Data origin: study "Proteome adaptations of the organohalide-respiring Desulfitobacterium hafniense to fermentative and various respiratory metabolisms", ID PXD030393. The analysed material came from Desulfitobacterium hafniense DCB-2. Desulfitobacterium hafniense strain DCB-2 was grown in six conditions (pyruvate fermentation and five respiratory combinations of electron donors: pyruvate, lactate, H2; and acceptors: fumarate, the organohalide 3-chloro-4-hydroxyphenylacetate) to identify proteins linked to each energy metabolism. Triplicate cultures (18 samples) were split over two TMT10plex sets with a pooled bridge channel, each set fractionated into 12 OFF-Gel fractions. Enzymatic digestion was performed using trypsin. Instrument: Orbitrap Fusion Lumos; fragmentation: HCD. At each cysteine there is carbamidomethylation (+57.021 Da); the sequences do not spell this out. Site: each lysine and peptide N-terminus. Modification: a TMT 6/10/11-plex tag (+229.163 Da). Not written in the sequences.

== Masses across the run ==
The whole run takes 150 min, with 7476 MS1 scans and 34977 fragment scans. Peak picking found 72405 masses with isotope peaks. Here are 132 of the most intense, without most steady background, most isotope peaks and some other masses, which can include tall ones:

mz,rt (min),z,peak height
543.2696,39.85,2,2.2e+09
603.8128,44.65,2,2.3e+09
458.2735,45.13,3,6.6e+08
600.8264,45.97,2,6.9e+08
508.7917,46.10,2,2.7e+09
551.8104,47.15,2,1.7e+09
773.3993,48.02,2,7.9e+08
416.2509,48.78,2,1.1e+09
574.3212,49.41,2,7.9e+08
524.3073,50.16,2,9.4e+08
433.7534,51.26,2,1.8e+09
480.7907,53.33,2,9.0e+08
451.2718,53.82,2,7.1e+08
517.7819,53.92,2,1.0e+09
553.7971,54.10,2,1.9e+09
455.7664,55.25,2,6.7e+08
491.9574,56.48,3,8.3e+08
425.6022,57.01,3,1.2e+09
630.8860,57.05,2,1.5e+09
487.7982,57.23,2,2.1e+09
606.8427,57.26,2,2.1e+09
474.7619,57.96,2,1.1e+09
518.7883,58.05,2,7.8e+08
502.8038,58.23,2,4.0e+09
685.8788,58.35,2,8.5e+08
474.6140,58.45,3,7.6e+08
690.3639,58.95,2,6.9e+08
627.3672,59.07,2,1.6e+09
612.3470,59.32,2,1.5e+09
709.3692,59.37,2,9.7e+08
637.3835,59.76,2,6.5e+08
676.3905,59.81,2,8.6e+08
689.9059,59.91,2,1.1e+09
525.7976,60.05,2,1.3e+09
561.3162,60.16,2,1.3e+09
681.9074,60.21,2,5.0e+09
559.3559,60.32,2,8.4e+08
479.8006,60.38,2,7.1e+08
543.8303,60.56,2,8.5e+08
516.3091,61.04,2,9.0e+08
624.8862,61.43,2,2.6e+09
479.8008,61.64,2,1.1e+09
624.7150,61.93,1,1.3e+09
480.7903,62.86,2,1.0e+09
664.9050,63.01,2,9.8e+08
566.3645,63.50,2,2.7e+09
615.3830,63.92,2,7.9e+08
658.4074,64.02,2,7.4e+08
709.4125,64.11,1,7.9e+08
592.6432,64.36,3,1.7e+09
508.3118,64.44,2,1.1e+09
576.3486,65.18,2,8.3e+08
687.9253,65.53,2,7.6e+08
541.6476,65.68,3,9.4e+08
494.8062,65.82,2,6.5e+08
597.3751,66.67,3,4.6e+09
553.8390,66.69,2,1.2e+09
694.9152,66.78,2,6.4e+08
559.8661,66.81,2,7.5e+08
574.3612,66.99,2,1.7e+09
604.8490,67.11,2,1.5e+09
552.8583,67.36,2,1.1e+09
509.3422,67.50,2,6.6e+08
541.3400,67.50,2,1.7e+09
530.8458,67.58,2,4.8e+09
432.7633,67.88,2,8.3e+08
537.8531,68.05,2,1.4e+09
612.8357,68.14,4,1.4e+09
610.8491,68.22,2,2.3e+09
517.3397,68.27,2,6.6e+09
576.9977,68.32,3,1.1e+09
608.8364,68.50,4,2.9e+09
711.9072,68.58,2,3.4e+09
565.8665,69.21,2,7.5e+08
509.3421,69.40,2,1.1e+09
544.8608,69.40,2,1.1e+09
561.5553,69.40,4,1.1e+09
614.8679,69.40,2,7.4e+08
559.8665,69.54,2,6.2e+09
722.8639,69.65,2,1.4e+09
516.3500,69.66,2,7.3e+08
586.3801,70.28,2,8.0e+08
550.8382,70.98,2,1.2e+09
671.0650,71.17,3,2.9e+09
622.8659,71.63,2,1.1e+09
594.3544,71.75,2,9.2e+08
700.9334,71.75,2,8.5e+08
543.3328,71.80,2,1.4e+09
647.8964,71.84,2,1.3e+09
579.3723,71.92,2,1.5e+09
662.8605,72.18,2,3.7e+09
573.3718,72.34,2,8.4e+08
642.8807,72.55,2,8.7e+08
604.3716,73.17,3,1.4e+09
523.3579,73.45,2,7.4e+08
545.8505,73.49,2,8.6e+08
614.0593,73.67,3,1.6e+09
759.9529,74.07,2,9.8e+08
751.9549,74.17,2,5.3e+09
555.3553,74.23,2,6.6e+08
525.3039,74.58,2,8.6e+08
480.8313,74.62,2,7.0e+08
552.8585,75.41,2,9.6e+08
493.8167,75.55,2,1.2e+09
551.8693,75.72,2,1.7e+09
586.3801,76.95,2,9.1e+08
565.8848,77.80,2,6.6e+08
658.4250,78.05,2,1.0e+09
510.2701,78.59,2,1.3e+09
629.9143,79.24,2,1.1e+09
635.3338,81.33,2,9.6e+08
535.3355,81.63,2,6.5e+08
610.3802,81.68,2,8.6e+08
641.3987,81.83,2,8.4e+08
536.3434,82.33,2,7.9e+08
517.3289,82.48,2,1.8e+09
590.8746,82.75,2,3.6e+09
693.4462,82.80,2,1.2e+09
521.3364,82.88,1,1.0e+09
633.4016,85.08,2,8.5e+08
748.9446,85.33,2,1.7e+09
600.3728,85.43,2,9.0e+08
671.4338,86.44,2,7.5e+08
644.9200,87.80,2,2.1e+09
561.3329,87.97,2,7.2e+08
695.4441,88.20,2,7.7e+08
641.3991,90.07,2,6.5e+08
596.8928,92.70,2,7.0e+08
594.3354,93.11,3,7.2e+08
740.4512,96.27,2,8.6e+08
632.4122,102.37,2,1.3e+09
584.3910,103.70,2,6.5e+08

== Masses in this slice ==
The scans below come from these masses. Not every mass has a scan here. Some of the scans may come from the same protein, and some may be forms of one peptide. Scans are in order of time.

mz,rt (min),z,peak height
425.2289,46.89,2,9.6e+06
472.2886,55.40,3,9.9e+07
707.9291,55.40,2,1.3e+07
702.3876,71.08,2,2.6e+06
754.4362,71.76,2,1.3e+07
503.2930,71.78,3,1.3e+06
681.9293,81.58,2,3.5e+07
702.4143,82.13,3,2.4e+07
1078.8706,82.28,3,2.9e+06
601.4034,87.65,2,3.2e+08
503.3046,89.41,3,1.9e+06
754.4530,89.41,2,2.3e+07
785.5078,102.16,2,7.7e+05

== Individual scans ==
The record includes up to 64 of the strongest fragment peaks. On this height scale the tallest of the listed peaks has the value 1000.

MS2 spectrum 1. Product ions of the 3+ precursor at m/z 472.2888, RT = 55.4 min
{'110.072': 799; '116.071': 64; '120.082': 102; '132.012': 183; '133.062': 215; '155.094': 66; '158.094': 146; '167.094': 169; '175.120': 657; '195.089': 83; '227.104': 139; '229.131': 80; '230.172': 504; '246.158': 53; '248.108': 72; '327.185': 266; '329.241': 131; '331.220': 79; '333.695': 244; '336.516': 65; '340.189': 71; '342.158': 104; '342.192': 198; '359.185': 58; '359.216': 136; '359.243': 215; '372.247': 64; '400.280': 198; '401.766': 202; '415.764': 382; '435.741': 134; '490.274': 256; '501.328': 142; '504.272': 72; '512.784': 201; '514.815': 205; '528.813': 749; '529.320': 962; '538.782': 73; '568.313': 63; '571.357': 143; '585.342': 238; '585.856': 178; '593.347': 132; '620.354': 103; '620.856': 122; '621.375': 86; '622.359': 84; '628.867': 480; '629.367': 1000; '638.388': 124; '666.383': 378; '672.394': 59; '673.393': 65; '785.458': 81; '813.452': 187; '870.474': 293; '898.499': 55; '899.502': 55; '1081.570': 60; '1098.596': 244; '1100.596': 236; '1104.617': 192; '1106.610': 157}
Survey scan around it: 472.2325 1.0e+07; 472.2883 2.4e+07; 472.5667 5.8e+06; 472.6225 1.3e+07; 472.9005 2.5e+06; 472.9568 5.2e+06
Annotated peaks: 175.120 -> y1+, 246.158 -> y2+, 359.243 -> y3+, 585.342 -> y5+, 359.216 -> b1+, 415.764 -> b3++, 528.813 -> b5++, 158.094 -> y1-NH3+, 229.131 -> y2-NH3+, 568.313 -> y5-NH3+, 331.220 -> a1+, 340.189 -> int. PEL, 230.172 -> cleaved tag
Top candidate: ENKPELAR
Estimated probability: 99%
Protein: Methyl-accepting chemotaxis sensory transducer (Dhaf_2177, B8FSK0)

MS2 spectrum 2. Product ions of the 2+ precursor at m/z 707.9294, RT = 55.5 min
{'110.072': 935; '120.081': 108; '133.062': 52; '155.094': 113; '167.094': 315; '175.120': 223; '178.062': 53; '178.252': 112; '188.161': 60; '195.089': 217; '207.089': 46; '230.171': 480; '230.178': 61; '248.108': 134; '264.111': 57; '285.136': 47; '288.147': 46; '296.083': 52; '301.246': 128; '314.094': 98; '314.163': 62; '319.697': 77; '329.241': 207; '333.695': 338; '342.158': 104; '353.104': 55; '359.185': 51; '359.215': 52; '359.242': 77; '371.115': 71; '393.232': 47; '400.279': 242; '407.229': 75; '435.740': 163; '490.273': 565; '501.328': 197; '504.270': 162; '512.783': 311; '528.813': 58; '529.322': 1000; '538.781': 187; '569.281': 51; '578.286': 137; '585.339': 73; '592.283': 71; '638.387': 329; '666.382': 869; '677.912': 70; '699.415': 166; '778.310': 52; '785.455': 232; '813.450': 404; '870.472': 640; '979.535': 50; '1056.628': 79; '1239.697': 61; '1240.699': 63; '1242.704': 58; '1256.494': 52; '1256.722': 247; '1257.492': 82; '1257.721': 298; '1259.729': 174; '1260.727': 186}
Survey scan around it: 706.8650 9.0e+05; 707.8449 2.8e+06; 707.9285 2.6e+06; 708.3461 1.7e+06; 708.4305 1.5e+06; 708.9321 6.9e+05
Same neutral mass as scan 1, at another charge and at about the same time. Recurring here: that scan's b1+, b5++, y1+, y3+ and y5+.
Annotated peaks: 175.120 -> y1+, 359.242 -> y3+, 585.339 -> y5+, 359.215 -> b1+, 528.813 -> b5++, 699.415 -> precursor-NH3++, 230.171 -> cleaved tag
Top candidate: ENKPELAR
Estimated probability: 90%
Protein: Methyl-accepting chemotaxis sensory transducer (Dhaf_2177, B8FSK0)

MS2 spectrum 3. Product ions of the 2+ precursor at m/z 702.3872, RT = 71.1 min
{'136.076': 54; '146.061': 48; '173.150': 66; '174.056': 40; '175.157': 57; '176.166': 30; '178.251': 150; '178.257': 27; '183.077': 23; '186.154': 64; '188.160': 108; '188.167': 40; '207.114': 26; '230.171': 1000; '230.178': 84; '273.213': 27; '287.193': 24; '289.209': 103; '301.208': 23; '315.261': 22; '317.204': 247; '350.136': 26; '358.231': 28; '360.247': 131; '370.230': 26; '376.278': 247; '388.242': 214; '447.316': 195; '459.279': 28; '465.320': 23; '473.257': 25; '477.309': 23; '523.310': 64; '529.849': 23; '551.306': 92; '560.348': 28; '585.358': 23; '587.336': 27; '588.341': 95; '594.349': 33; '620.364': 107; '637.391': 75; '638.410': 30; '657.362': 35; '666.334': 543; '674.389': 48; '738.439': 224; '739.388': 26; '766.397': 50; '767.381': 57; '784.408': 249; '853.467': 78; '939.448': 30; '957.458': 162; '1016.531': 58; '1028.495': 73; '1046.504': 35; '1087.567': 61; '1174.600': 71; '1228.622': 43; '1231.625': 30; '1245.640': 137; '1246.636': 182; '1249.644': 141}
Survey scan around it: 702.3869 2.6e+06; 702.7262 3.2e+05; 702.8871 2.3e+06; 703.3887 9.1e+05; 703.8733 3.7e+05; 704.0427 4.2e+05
Annotated peaks: 376.278 -> y1+, 447.316 -> y2+, 637.391 -> y3+, 738.439 -> y4+, 853.467 -> y5+, 1016.531 -> y6+, 1087.567 -> y7+, 317.204 -> b1+, 388.242 -> b2+, 551.306 -> b3+, 666.334 -> b4+, 767.381 -> b5+, 957.458 -> b6+, 1028.495 -> b7+, 620.364 -> y3-NH3+, 370.230 -> b2-H2O+, 939.448 -> b6-H2O+, 289.209 -> a1+, 360.247 -> a2+, 523.310 -> a3+, 739.388 -> a5+, 350.136 -> int. AYD, 136.076 -> immonium Y, 230.171 -> cleaved tag
Top candidate: SAYDTW(+3.99)AK
Estimated probability: 90%
Protein: Glycine betaine methyltransferase (mtgB, Q24SP7)

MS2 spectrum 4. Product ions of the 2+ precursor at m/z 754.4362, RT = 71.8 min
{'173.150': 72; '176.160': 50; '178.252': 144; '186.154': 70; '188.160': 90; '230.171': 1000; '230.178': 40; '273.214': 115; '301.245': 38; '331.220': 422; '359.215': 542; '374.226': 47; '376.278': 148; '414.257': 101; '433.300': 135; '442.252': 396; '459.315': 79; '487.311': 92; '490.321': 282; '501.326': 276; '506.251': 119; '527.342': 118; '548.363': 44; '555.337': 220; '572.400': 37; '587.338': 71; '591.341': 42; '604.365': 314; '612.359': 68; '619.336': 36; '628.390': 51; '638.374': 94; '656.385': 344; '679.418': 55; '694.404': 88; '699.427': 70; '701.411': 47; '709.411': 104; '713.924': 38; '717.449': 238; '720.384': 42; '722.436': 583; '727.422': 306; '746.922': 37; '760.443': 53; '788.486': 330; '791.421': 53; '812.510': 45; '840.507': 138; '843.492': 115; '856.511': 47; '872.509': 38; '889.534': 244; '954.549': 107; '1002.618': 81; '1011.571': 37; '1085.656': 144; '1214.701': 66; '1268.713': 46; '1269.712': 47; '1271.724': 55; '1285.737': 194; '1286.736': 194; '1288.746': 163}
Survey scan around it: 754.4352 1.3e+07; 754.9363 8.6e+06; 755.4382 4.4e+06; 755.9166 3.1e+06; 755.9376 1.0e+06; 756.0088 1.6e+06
Annotated peaks: 376.278 -> y1+, 433.300 -> y2+, 490.321 -> y3+, 604.365 -> y4+, 717.449 -> y5+, 788.486 -> y6+, 889.534 -> y7+, 1002.618 -> y8+, 359.215 -> b1+, 506.251 -> b2+, 619.336 -> b3+, 720.384 -> b4+, 791.421 -> b5+, 587.338 -> y4-NH3+, 872.509 -> y7-NH3+, 1085.656 -> y9-CH4SO+, 442.252 -> b2-CH4SO+, 555.337 -> b3-CH4SO+, 656.385 -> b4-CH4SO+, 727.422 -> b5-CH4SO+, 840.507 -> b6-CH4SO+, 954.549 -> b7-CH4SO+, 1011.571 -> b8-CH4SO+, 331.220 -> a1+, 591.341 -> a3+, 722.436 -> precursor-CH4SO++, 230.171 -> cleaved tag
Top candidate: EM(+15.99)ITALNGGK
Estimated probability: 99%
Protein: Methyl-accepting chemotaxis sensory transducer (Dhaf_2177, B8FSK0)

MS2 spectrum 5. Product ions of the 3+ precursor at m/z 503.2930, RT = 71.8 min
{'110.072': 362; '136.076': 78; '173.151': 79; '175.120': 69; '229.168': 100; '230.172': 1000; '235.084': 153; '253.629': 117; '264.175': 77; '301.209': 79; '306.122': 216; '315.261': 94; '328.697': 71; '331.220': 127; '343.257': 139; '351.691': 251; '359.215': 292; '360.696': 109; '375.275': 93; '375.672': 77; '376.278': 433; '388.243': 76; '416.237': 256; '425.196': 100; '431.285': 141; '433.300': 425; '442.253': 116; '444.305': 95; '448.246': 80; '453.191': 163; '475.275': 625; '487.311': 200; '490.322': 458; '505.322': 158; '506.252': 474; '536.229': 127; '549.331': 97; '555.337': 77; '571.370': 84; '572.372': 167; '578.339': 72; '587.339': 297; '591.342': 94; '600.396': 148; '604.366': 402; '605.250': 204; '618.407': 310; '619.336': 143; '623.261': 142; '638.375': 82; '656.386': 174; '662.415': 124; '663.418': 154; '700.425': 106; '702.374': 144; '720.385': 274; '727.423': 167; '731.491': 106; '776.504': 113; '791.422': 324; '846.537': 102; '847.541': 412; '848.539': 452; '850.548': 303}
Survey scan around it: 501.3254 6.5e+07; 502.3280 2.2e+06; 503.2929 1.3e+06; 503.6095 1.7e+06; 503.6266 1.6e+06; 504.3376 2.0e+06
The same neutral mass as scan 4, in a different charge state and at about the same time. The peaks in common include scan 4's b2+, b3+, b4+, b5+, y1+, y2+, y3+ and y4+.
Annotated peaks: 376.278 -> y1+, 433.300 -> y2+, 490.322 -> y3+, 604.366 -> y4+, 359.215 -> b1+, 506.252 -> b2+, 619.336 -> b3+, 720.385 -> b4+, 791.422 -> b5+, 587.339 -> y4-NH3+, 700.425 -> y5-NH3+, 442.253 -> b2-CH4SO+, 555.337 -> b3-CH4SO+, 656.386 -> b4-CH4SO+, 702.374 -> b4-H2O+, 727.423 -> b5-CH4SO+, 331.220 -> a1+, 591.342 -> a3+, 230.172 -> cleaved tag
Top candidate: EM(+15.99)ITALNGGK
Estimated probability: 99%
Protein: Methyl-accepting chemotaxis sensory transducer (Dhaf_2177, B8FSK0)

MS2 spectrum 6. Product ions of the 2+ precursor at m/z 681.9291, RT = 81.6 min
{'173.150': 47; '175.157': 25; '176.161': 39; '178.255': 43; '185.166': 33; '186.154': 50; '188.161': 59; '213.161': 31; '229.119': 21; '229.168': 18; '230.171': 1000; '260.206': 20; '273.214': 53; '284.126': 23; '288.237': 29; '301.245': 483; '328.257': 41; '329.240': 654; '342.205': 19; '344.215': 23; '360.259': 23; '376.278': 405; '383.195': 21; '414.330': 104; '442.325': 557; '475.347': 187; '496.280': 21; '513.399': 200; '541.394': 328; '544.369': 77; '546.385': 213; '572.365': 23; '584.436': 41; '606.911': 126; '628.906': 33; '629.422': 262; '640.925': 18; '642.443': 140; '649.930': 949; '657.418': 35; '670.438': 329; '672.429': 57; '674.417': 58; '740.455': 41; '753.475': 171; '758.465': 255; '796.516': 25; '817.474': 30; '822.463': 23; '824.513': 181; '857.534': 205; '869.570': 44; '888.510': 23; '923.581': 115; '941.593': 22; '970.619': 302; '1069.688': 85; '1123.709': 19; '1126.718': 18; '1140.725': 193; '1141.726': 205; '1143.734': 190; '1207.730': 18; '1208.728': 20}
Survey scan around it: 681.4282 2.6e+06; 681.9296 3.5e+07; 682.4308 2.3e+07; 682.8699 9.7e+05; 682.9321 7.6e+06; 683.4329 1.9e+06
Annotated peaks: 376.278 -> y1+, 475.347 -> y2+, 546.385 -> y3+, 822.463 -> y5+, 329.240 -> b1+, 442.325 -> b2+, 541.394 -> b3+, 670.438 -> b4+, 817.474 -> b5+, 888.510 -> b6+, 629.422 -> y4-CH4SO+, 758.465 -> y5-CH4SO+, 857.534 -> y6-CH4SO+, 970.619 -> y7-CH4SO+, 753.475 -> b5-CH4SO+, 824.513 -> b6-CH4SO+, 923.581 -> b7-CH4SO+, 301.245 -> a1+, 414.330 -> a2+, 513.399 -> a3+, 642.443 -> a4+, 649.930 -> precursor-CH4SO++, 342.205 -> int. LVE, 230.171 -> cleaved tag
Top candidate: VLVEM(+15.99)AVK
Estimated probability: 99%
Protein: Methyl-accepting chemotaxis sensory transducer (Dhaf_2177, B8FSK0)

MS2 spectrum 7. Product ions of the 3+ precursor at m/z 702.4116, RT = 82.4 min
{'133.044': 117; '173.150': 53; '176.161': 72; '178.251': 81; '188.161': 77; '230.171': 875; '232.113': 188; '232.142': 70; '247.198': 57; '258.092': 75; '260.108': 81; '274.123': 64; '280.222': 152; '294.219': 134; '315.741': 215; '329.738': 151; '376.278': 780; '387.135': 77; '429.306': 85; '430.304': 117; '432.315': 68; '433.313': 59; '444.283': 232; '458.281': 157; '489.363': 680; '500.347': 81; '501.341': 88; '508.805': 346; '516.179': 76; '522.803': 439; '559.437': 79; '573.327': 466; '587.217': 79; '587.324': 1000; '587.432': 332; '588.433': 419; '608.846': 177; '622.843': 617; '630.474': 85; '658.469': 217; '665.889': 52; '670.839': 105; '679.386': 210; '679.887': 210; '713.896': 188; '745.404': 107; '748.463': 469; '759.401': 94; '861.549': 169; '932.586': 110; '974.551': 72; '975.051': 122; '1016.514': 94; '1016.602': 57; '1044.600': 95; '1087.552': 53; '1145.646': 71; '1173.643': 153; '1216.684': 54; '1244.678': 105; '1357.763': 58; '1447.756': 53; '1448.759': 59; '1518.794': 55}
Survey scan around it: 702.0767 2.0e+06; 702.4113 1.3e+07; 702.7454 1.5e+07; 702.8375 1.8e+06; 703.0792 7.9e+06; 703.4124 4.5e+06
Annotated peaks: 376.278 -> y1+, 489.363 -> y2+, 588.433 -> y3+, 748.463 -> y4+, 861.549 -> y5+, 932.586 -> y6+, 1447.756 -> y10+, 1518.794 -> y11+, 587.432 -> b1+, 294.219 -> b1++, 658.469 -> b2+, 329.738 -> b2++, 458.281 -> b4++, 1044.600 -> b5+, 522.803 -> b5++, 1173.643 -> b6+, 587.324 -> b6++, 1244.678 -> b7+, 622.843 -> b7++, 1357.763 -> b8+, 679.386 -> b8++, 759.401 -> b9++, 559.437 -> a1+, 630.474 -> a2+, 1016.602 -> a5+, 1145.646 -> a6+, 1216.684 -> a7+, 232.113 -> int. CV-CO, 258.092 -> int. PC, 260.108 -> int. CV, 274.123 -> int. LC, 387.135 -> int. PCE, 516.179 -> int. PCEE, 587.217 -> int. PCEEA, 133.044 -> immonium C(cam), 230.171 -> cleaved tag, 679.887 -> b8++ M+1, 1448.759 -> y10+ M+1
Top candidate: KAPCEEALCVIK
Estimated probability: 99%
Protein: Methyl-accepting chemotaxis sensory transducer (Dhaf_2177, B8FSK0)

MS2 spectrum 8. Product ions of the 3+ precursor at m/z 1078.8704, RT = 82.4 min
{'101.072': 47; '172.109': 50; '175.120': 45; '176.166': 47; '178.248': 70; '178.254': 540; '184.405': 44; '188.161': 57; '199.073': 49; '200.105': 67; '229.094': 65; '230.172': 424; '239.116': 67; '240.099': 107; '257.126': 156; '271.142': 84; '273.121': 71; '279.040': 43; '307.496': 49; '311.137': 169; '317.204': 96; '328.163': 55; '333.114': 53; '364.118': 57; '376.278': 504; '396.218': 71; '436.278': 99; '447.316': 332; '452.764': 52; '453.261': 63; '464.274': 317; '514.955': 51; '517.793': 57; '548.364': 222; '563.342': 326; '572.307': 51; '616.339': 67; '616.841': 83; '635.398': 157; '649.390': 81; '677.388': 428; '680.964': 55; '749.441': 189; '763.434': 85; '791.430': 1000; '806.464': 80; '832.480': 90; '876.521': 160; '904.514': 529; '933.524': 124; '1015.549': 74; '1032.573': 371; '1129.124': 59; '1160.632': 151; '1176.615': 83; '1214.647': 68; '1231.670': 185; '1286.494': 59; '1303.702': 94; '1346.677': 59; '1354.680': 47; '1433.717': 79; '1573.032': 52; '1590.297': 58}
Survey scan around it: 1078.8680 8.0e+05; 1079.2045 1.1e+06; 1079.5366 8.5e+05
Annotated peaks: 376.278 -> y1+, 447.316 -> y2+, 548.364 -> y3+, 635.398 -> y4+, 749.441 -> y5+, 317.204 -> b1+, 464.274 -> b2+, 563.342 -> b3+, 677.388 -> b4+, 791.430 -> b5+, 904.514 -> b6+, 1032.573 -> b7+, 1160.632 -> b8+, 1231.670 -> b9+, 832.480 -> y6-CH4SO+, 933.524 -> y7-CH4SO+, 1176.615 -> y9-CH4SO+, 1015.549 -> b7-NH3+, 1214.647 -> b9-NH3+, 436.278 -> a2+, 649.390 -> a4+, 763.434 -> a5+, 876.521 -> a6+, 172.109 -> int. QA-CO, 200.105 -> int. QA, 229.094 -> int. NN, 257.126 -> int. QQ, 271.142 -> int. QAA, 273.121 -> int. SGQ, 328.163 -> int. VNN, 364.118 -> int. SM(+15.99)E, 101.072 -> immonium Q, 230.172 -> cleaved tag
Top candidate: SFVNNIQQAAVSGQSSM(+15.99)ENTM(+15.99)NSTAK
Estimated probability: 99%
Protein: Methyl-accepting chemotaxis sensory transducer (Dhaf_2177, B8FSK0)

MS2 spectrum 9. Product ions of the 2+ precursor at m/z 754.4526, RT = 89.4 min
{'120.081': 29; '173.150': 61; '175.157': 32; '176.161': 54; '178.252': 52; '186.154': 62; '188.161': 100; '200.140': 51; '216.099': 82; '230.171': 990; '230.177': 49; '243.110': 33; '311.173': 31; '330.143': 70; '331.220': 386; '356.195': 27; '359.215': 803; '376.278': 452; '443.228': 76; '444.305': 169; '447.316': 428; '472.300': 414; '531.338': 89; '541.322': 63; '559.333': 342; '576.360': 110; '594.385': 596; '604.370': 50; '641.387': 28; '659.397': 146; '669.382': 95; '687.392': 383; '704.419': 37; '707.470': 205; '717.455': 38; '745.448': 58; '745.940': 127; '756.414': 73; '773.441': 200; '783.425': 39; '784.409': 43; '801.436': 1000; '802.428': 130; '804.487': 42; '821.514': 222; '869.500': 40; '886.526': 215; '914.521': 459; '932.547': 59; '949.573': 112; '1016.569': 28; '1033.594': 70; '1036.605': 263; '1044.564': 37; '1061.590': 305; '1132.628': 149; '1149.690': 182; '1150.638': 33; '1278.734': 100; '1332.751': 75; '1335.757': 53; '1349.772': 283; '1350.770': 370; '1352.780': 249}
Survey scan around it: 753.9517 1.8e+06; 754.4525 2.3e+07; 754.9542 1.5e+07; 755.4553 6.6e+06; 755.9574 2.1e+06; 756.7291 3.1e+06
Annotated peaks: 376.278 -> y1+, 447.316 -> y2+, 594.385 -> y3+, 707.470 -> y4+, 821.514 -> y5+, 949.573 -> y6+, 1036.605 -> y7+, 1149.690 -> y8+, 359.215 -> b1+, 472.300 -> b2+, 559.333 -> b3+, 687.392 -> b4+, 801.436 -> b5+, 914.521 -> b6+, 1061.590 -> b7+, 1132.628 -> b8+, 804.487 -> y5-NH3+, 932.547 -> y6-NH3+, 541.322 -> b3-H2O+, 669.382 -> b4-H2O+, 783.425 -> b5-H2O+, 784.409 -> b5-NH3+, 1044.564 -> b7-NH3+, 331.220 -> a1+, 444.305 -> a2+, 531.338 -> a3+, 659.397 -> a4+, 773.441 -> a5+, 886.526 -> a6+, 1033.594 -> a7+, 745.448 -> precursor-H2O++, 745.940 -> precursor-NH3++, 216.099 -> int. SQ, 243.110 -> int. QN, 330.143 -> int. SQN, 356.195 -> int. QNI, 443.228 -> int. LSQN, 120.081 -> immonium F, 230.171 -> cleaved tag
Top candidate: ELSQNIFAK
Estimated probability: 99%
Protein: Methyl-accepting chemotaxis sensory transducer (Dhaf_2177, B8FSK0)

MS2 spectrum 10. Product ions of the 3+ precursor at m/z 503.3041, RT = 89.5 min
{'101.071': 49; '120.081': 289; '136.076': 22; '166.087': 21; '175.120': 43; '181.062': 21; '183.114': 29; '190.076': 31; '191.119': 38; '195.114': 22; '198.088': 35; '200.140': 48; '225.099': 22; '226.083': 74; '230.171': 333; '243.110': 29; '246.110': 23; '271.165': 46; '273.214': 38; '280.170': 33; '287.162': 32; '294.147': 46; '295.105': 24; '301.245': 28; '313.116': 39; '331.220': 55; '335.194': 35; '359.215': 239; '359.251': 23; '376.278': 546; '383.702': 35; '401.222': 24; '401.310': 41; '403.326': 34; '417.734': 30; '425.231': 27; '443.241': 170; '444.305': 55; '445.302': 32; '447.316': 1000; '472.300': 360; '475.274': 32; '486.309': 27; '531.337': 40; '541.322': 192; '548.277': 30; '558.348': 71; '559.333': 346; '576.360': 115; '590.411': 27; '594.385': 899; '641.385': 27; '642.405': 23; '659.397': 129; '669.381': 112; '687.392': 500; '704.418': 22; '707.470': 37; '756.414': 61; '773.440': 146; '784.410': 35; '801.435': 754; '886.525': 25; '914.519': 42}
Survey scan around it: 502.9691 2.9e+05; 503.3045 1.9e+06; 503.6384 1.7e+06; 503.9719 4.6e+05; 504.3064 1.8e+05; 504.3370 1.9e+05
Same neutral mass as scan 9, at another charge and at about the same time. Shared peaks include scan 9's b3+, b4+, b5+, b6+, y1+, y2+, y3+ and y4+.
Annotated peaks: 376.278 -> y1+, 447.316 -> y2+, 594.385 -> y3+, 707.470 -> y4+, 359.215 -> b1+, 472.300 -> b2+, 559.333 -> b3+, 687.392 -> b4+, 801.435 -> b5+, 914.519 -> b6+, 359.251 -> y1-NH3+, 541.322 -> b3-H2O+, 669.381 -> b4-H2O+, 784.410 -> b5-NH3+, 331.220 -> a1+, 444.305 -> a2+, 531.337 -> a3+, 659.397 -> a4+, 773.440 -> a5+, 886.525 -> a6+, 243.110 -> int. QN, 101.071 -> immonium Q, 120.081 -> immonium F, 230.171 -> cleaved tag
Top candidate: ELSQNIFAK
Estimated probability: 99%
Protein: Methyl-accepting chemotaxis sensory transducer (Dhaf_2177, B8FSK0)

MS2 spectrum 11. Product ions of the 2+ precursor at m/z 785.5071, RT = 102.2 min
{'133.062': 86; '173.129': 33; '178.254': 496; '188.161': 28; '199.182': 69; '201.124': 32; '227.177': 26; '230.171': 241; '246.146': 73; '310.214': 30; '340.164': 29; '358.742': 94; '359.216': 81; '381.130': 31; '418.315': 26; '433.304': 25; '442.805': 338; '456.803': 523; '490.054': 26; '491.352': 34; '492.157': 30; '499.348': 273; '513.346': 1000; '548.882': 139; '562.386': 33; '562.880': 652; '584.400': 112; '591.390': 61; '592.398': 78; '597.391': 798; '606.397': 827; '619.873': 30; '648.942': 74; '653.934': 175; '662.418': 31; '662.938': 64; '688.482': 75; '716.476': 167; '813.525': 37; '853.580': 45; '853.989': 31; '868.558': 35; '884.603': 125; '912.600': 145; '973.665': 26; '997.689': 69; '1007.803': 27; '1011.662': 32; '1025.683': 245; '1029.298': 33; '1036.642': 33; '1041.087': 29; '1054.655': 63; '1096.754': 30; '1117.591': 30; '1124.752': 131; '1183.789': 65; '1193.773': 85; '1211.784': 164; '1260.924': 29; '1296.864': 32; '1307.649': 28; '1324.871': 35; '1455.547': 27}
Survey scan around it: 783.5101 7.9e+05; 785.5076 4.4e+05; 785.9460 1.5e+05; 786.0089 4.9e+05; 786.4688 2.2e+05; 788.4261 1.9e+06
Annotated peaks: 133.062 -> y1+, 246.146 -> y2+, 359.216 -> b1+, 716.476 -> b2+, 813.525 -> b3+, 912.600 -> b4+, 1025.683 -> b5+, 513.346 -> b5++, 1124.752 -> b6+, 562.880 -> b6++, 1211.784 -> b7+, 606.397 -> b7++, 1324.871 -> b8+, 662.938 -> b8++, 1193.773 -> b7-H2O+, 597.391 -> b7-H2O++, 653.934 -> b8-H2O++, 688.482 -> a2+, 884.603 -> a4+, 997.689 -> a5+, 1096.754 -> a6+, 1183.789 -> a7+, 173.129 -> int. SL-CO, 199.182 -> int. LI-CO, 201.124 -> int. SL, 227.177 -> int. LI, 310.214 -> int. PVL, 230.171 -> cleaved tag
Top candidate: EKPVLVSLIN
Estimated probability: 99%
Protein: Glycine betaine methyltransferase (mtgB, Q24SP7)

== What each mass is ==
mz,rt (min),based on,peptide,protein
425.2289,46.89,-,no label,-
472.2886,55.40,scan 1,ENKPELAR,Methyl-accepting chemotaxis sensory transducer (B8FSK0)
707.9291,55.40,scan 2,ENKPELAR,Methyl-accepting chemotaxis sensory transducer (B8FSK0)
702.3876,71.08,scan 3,SAYDTW(+3.99)AK,mtgB
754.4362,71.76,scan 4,EM(+15.99)ITALNGGK,Methyl-accepting chemotaxis sensory transducer (B8FSK0)
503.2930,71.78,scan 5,EM(+15.99)ITALNGGK,Methyl-accepting chemotaxis sensory transducer (B8FSK0)
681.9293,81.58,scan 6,VLVEM(+15.99)AVK,Methyl-accepting chemotaxis sensory transducer (B8FSK0)
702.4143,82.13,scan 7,KAPCEEALCVIK,Methyl-accepting chemotaxis sensory transducer (B8FSK0)
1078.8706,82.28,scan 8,SFVNNIQQAAVSGQSSM(+15.99)ENTM(+15.99)NSTAK,Methyl-accepting chemotaxis sensory transducer (B8FSK0)
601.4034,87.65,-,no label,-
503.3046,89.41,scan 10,ELSQNIFAK,Methyl-accepting chemotaxis sensory transducer (B8FSK0)
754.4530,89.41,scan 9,ELSQNIFAK,Methyl-accepting chemotaxis sensory transducer (B8FSK0)
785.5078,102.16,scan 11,EKPVLVSLIN,mtgB

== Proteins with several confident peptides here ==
- Scans 1, 2, 4, 5, 6, 7, 8, 9 and 10: 6 peptides of Methyl-accepting chemotaxis sensory transducer (Dhaf_2177, B8FSK0). These scans cover residues 6-17, 166-173, 232-257, 348-357, 445-452 and 460-468 of its 493 residues.
- Scans 3 and 11: 2 peptides of Glycine betaine methyltransferase (mtgB, Q24SP7). These scans cover residues 193-202 and 425-432 of its 479 residues.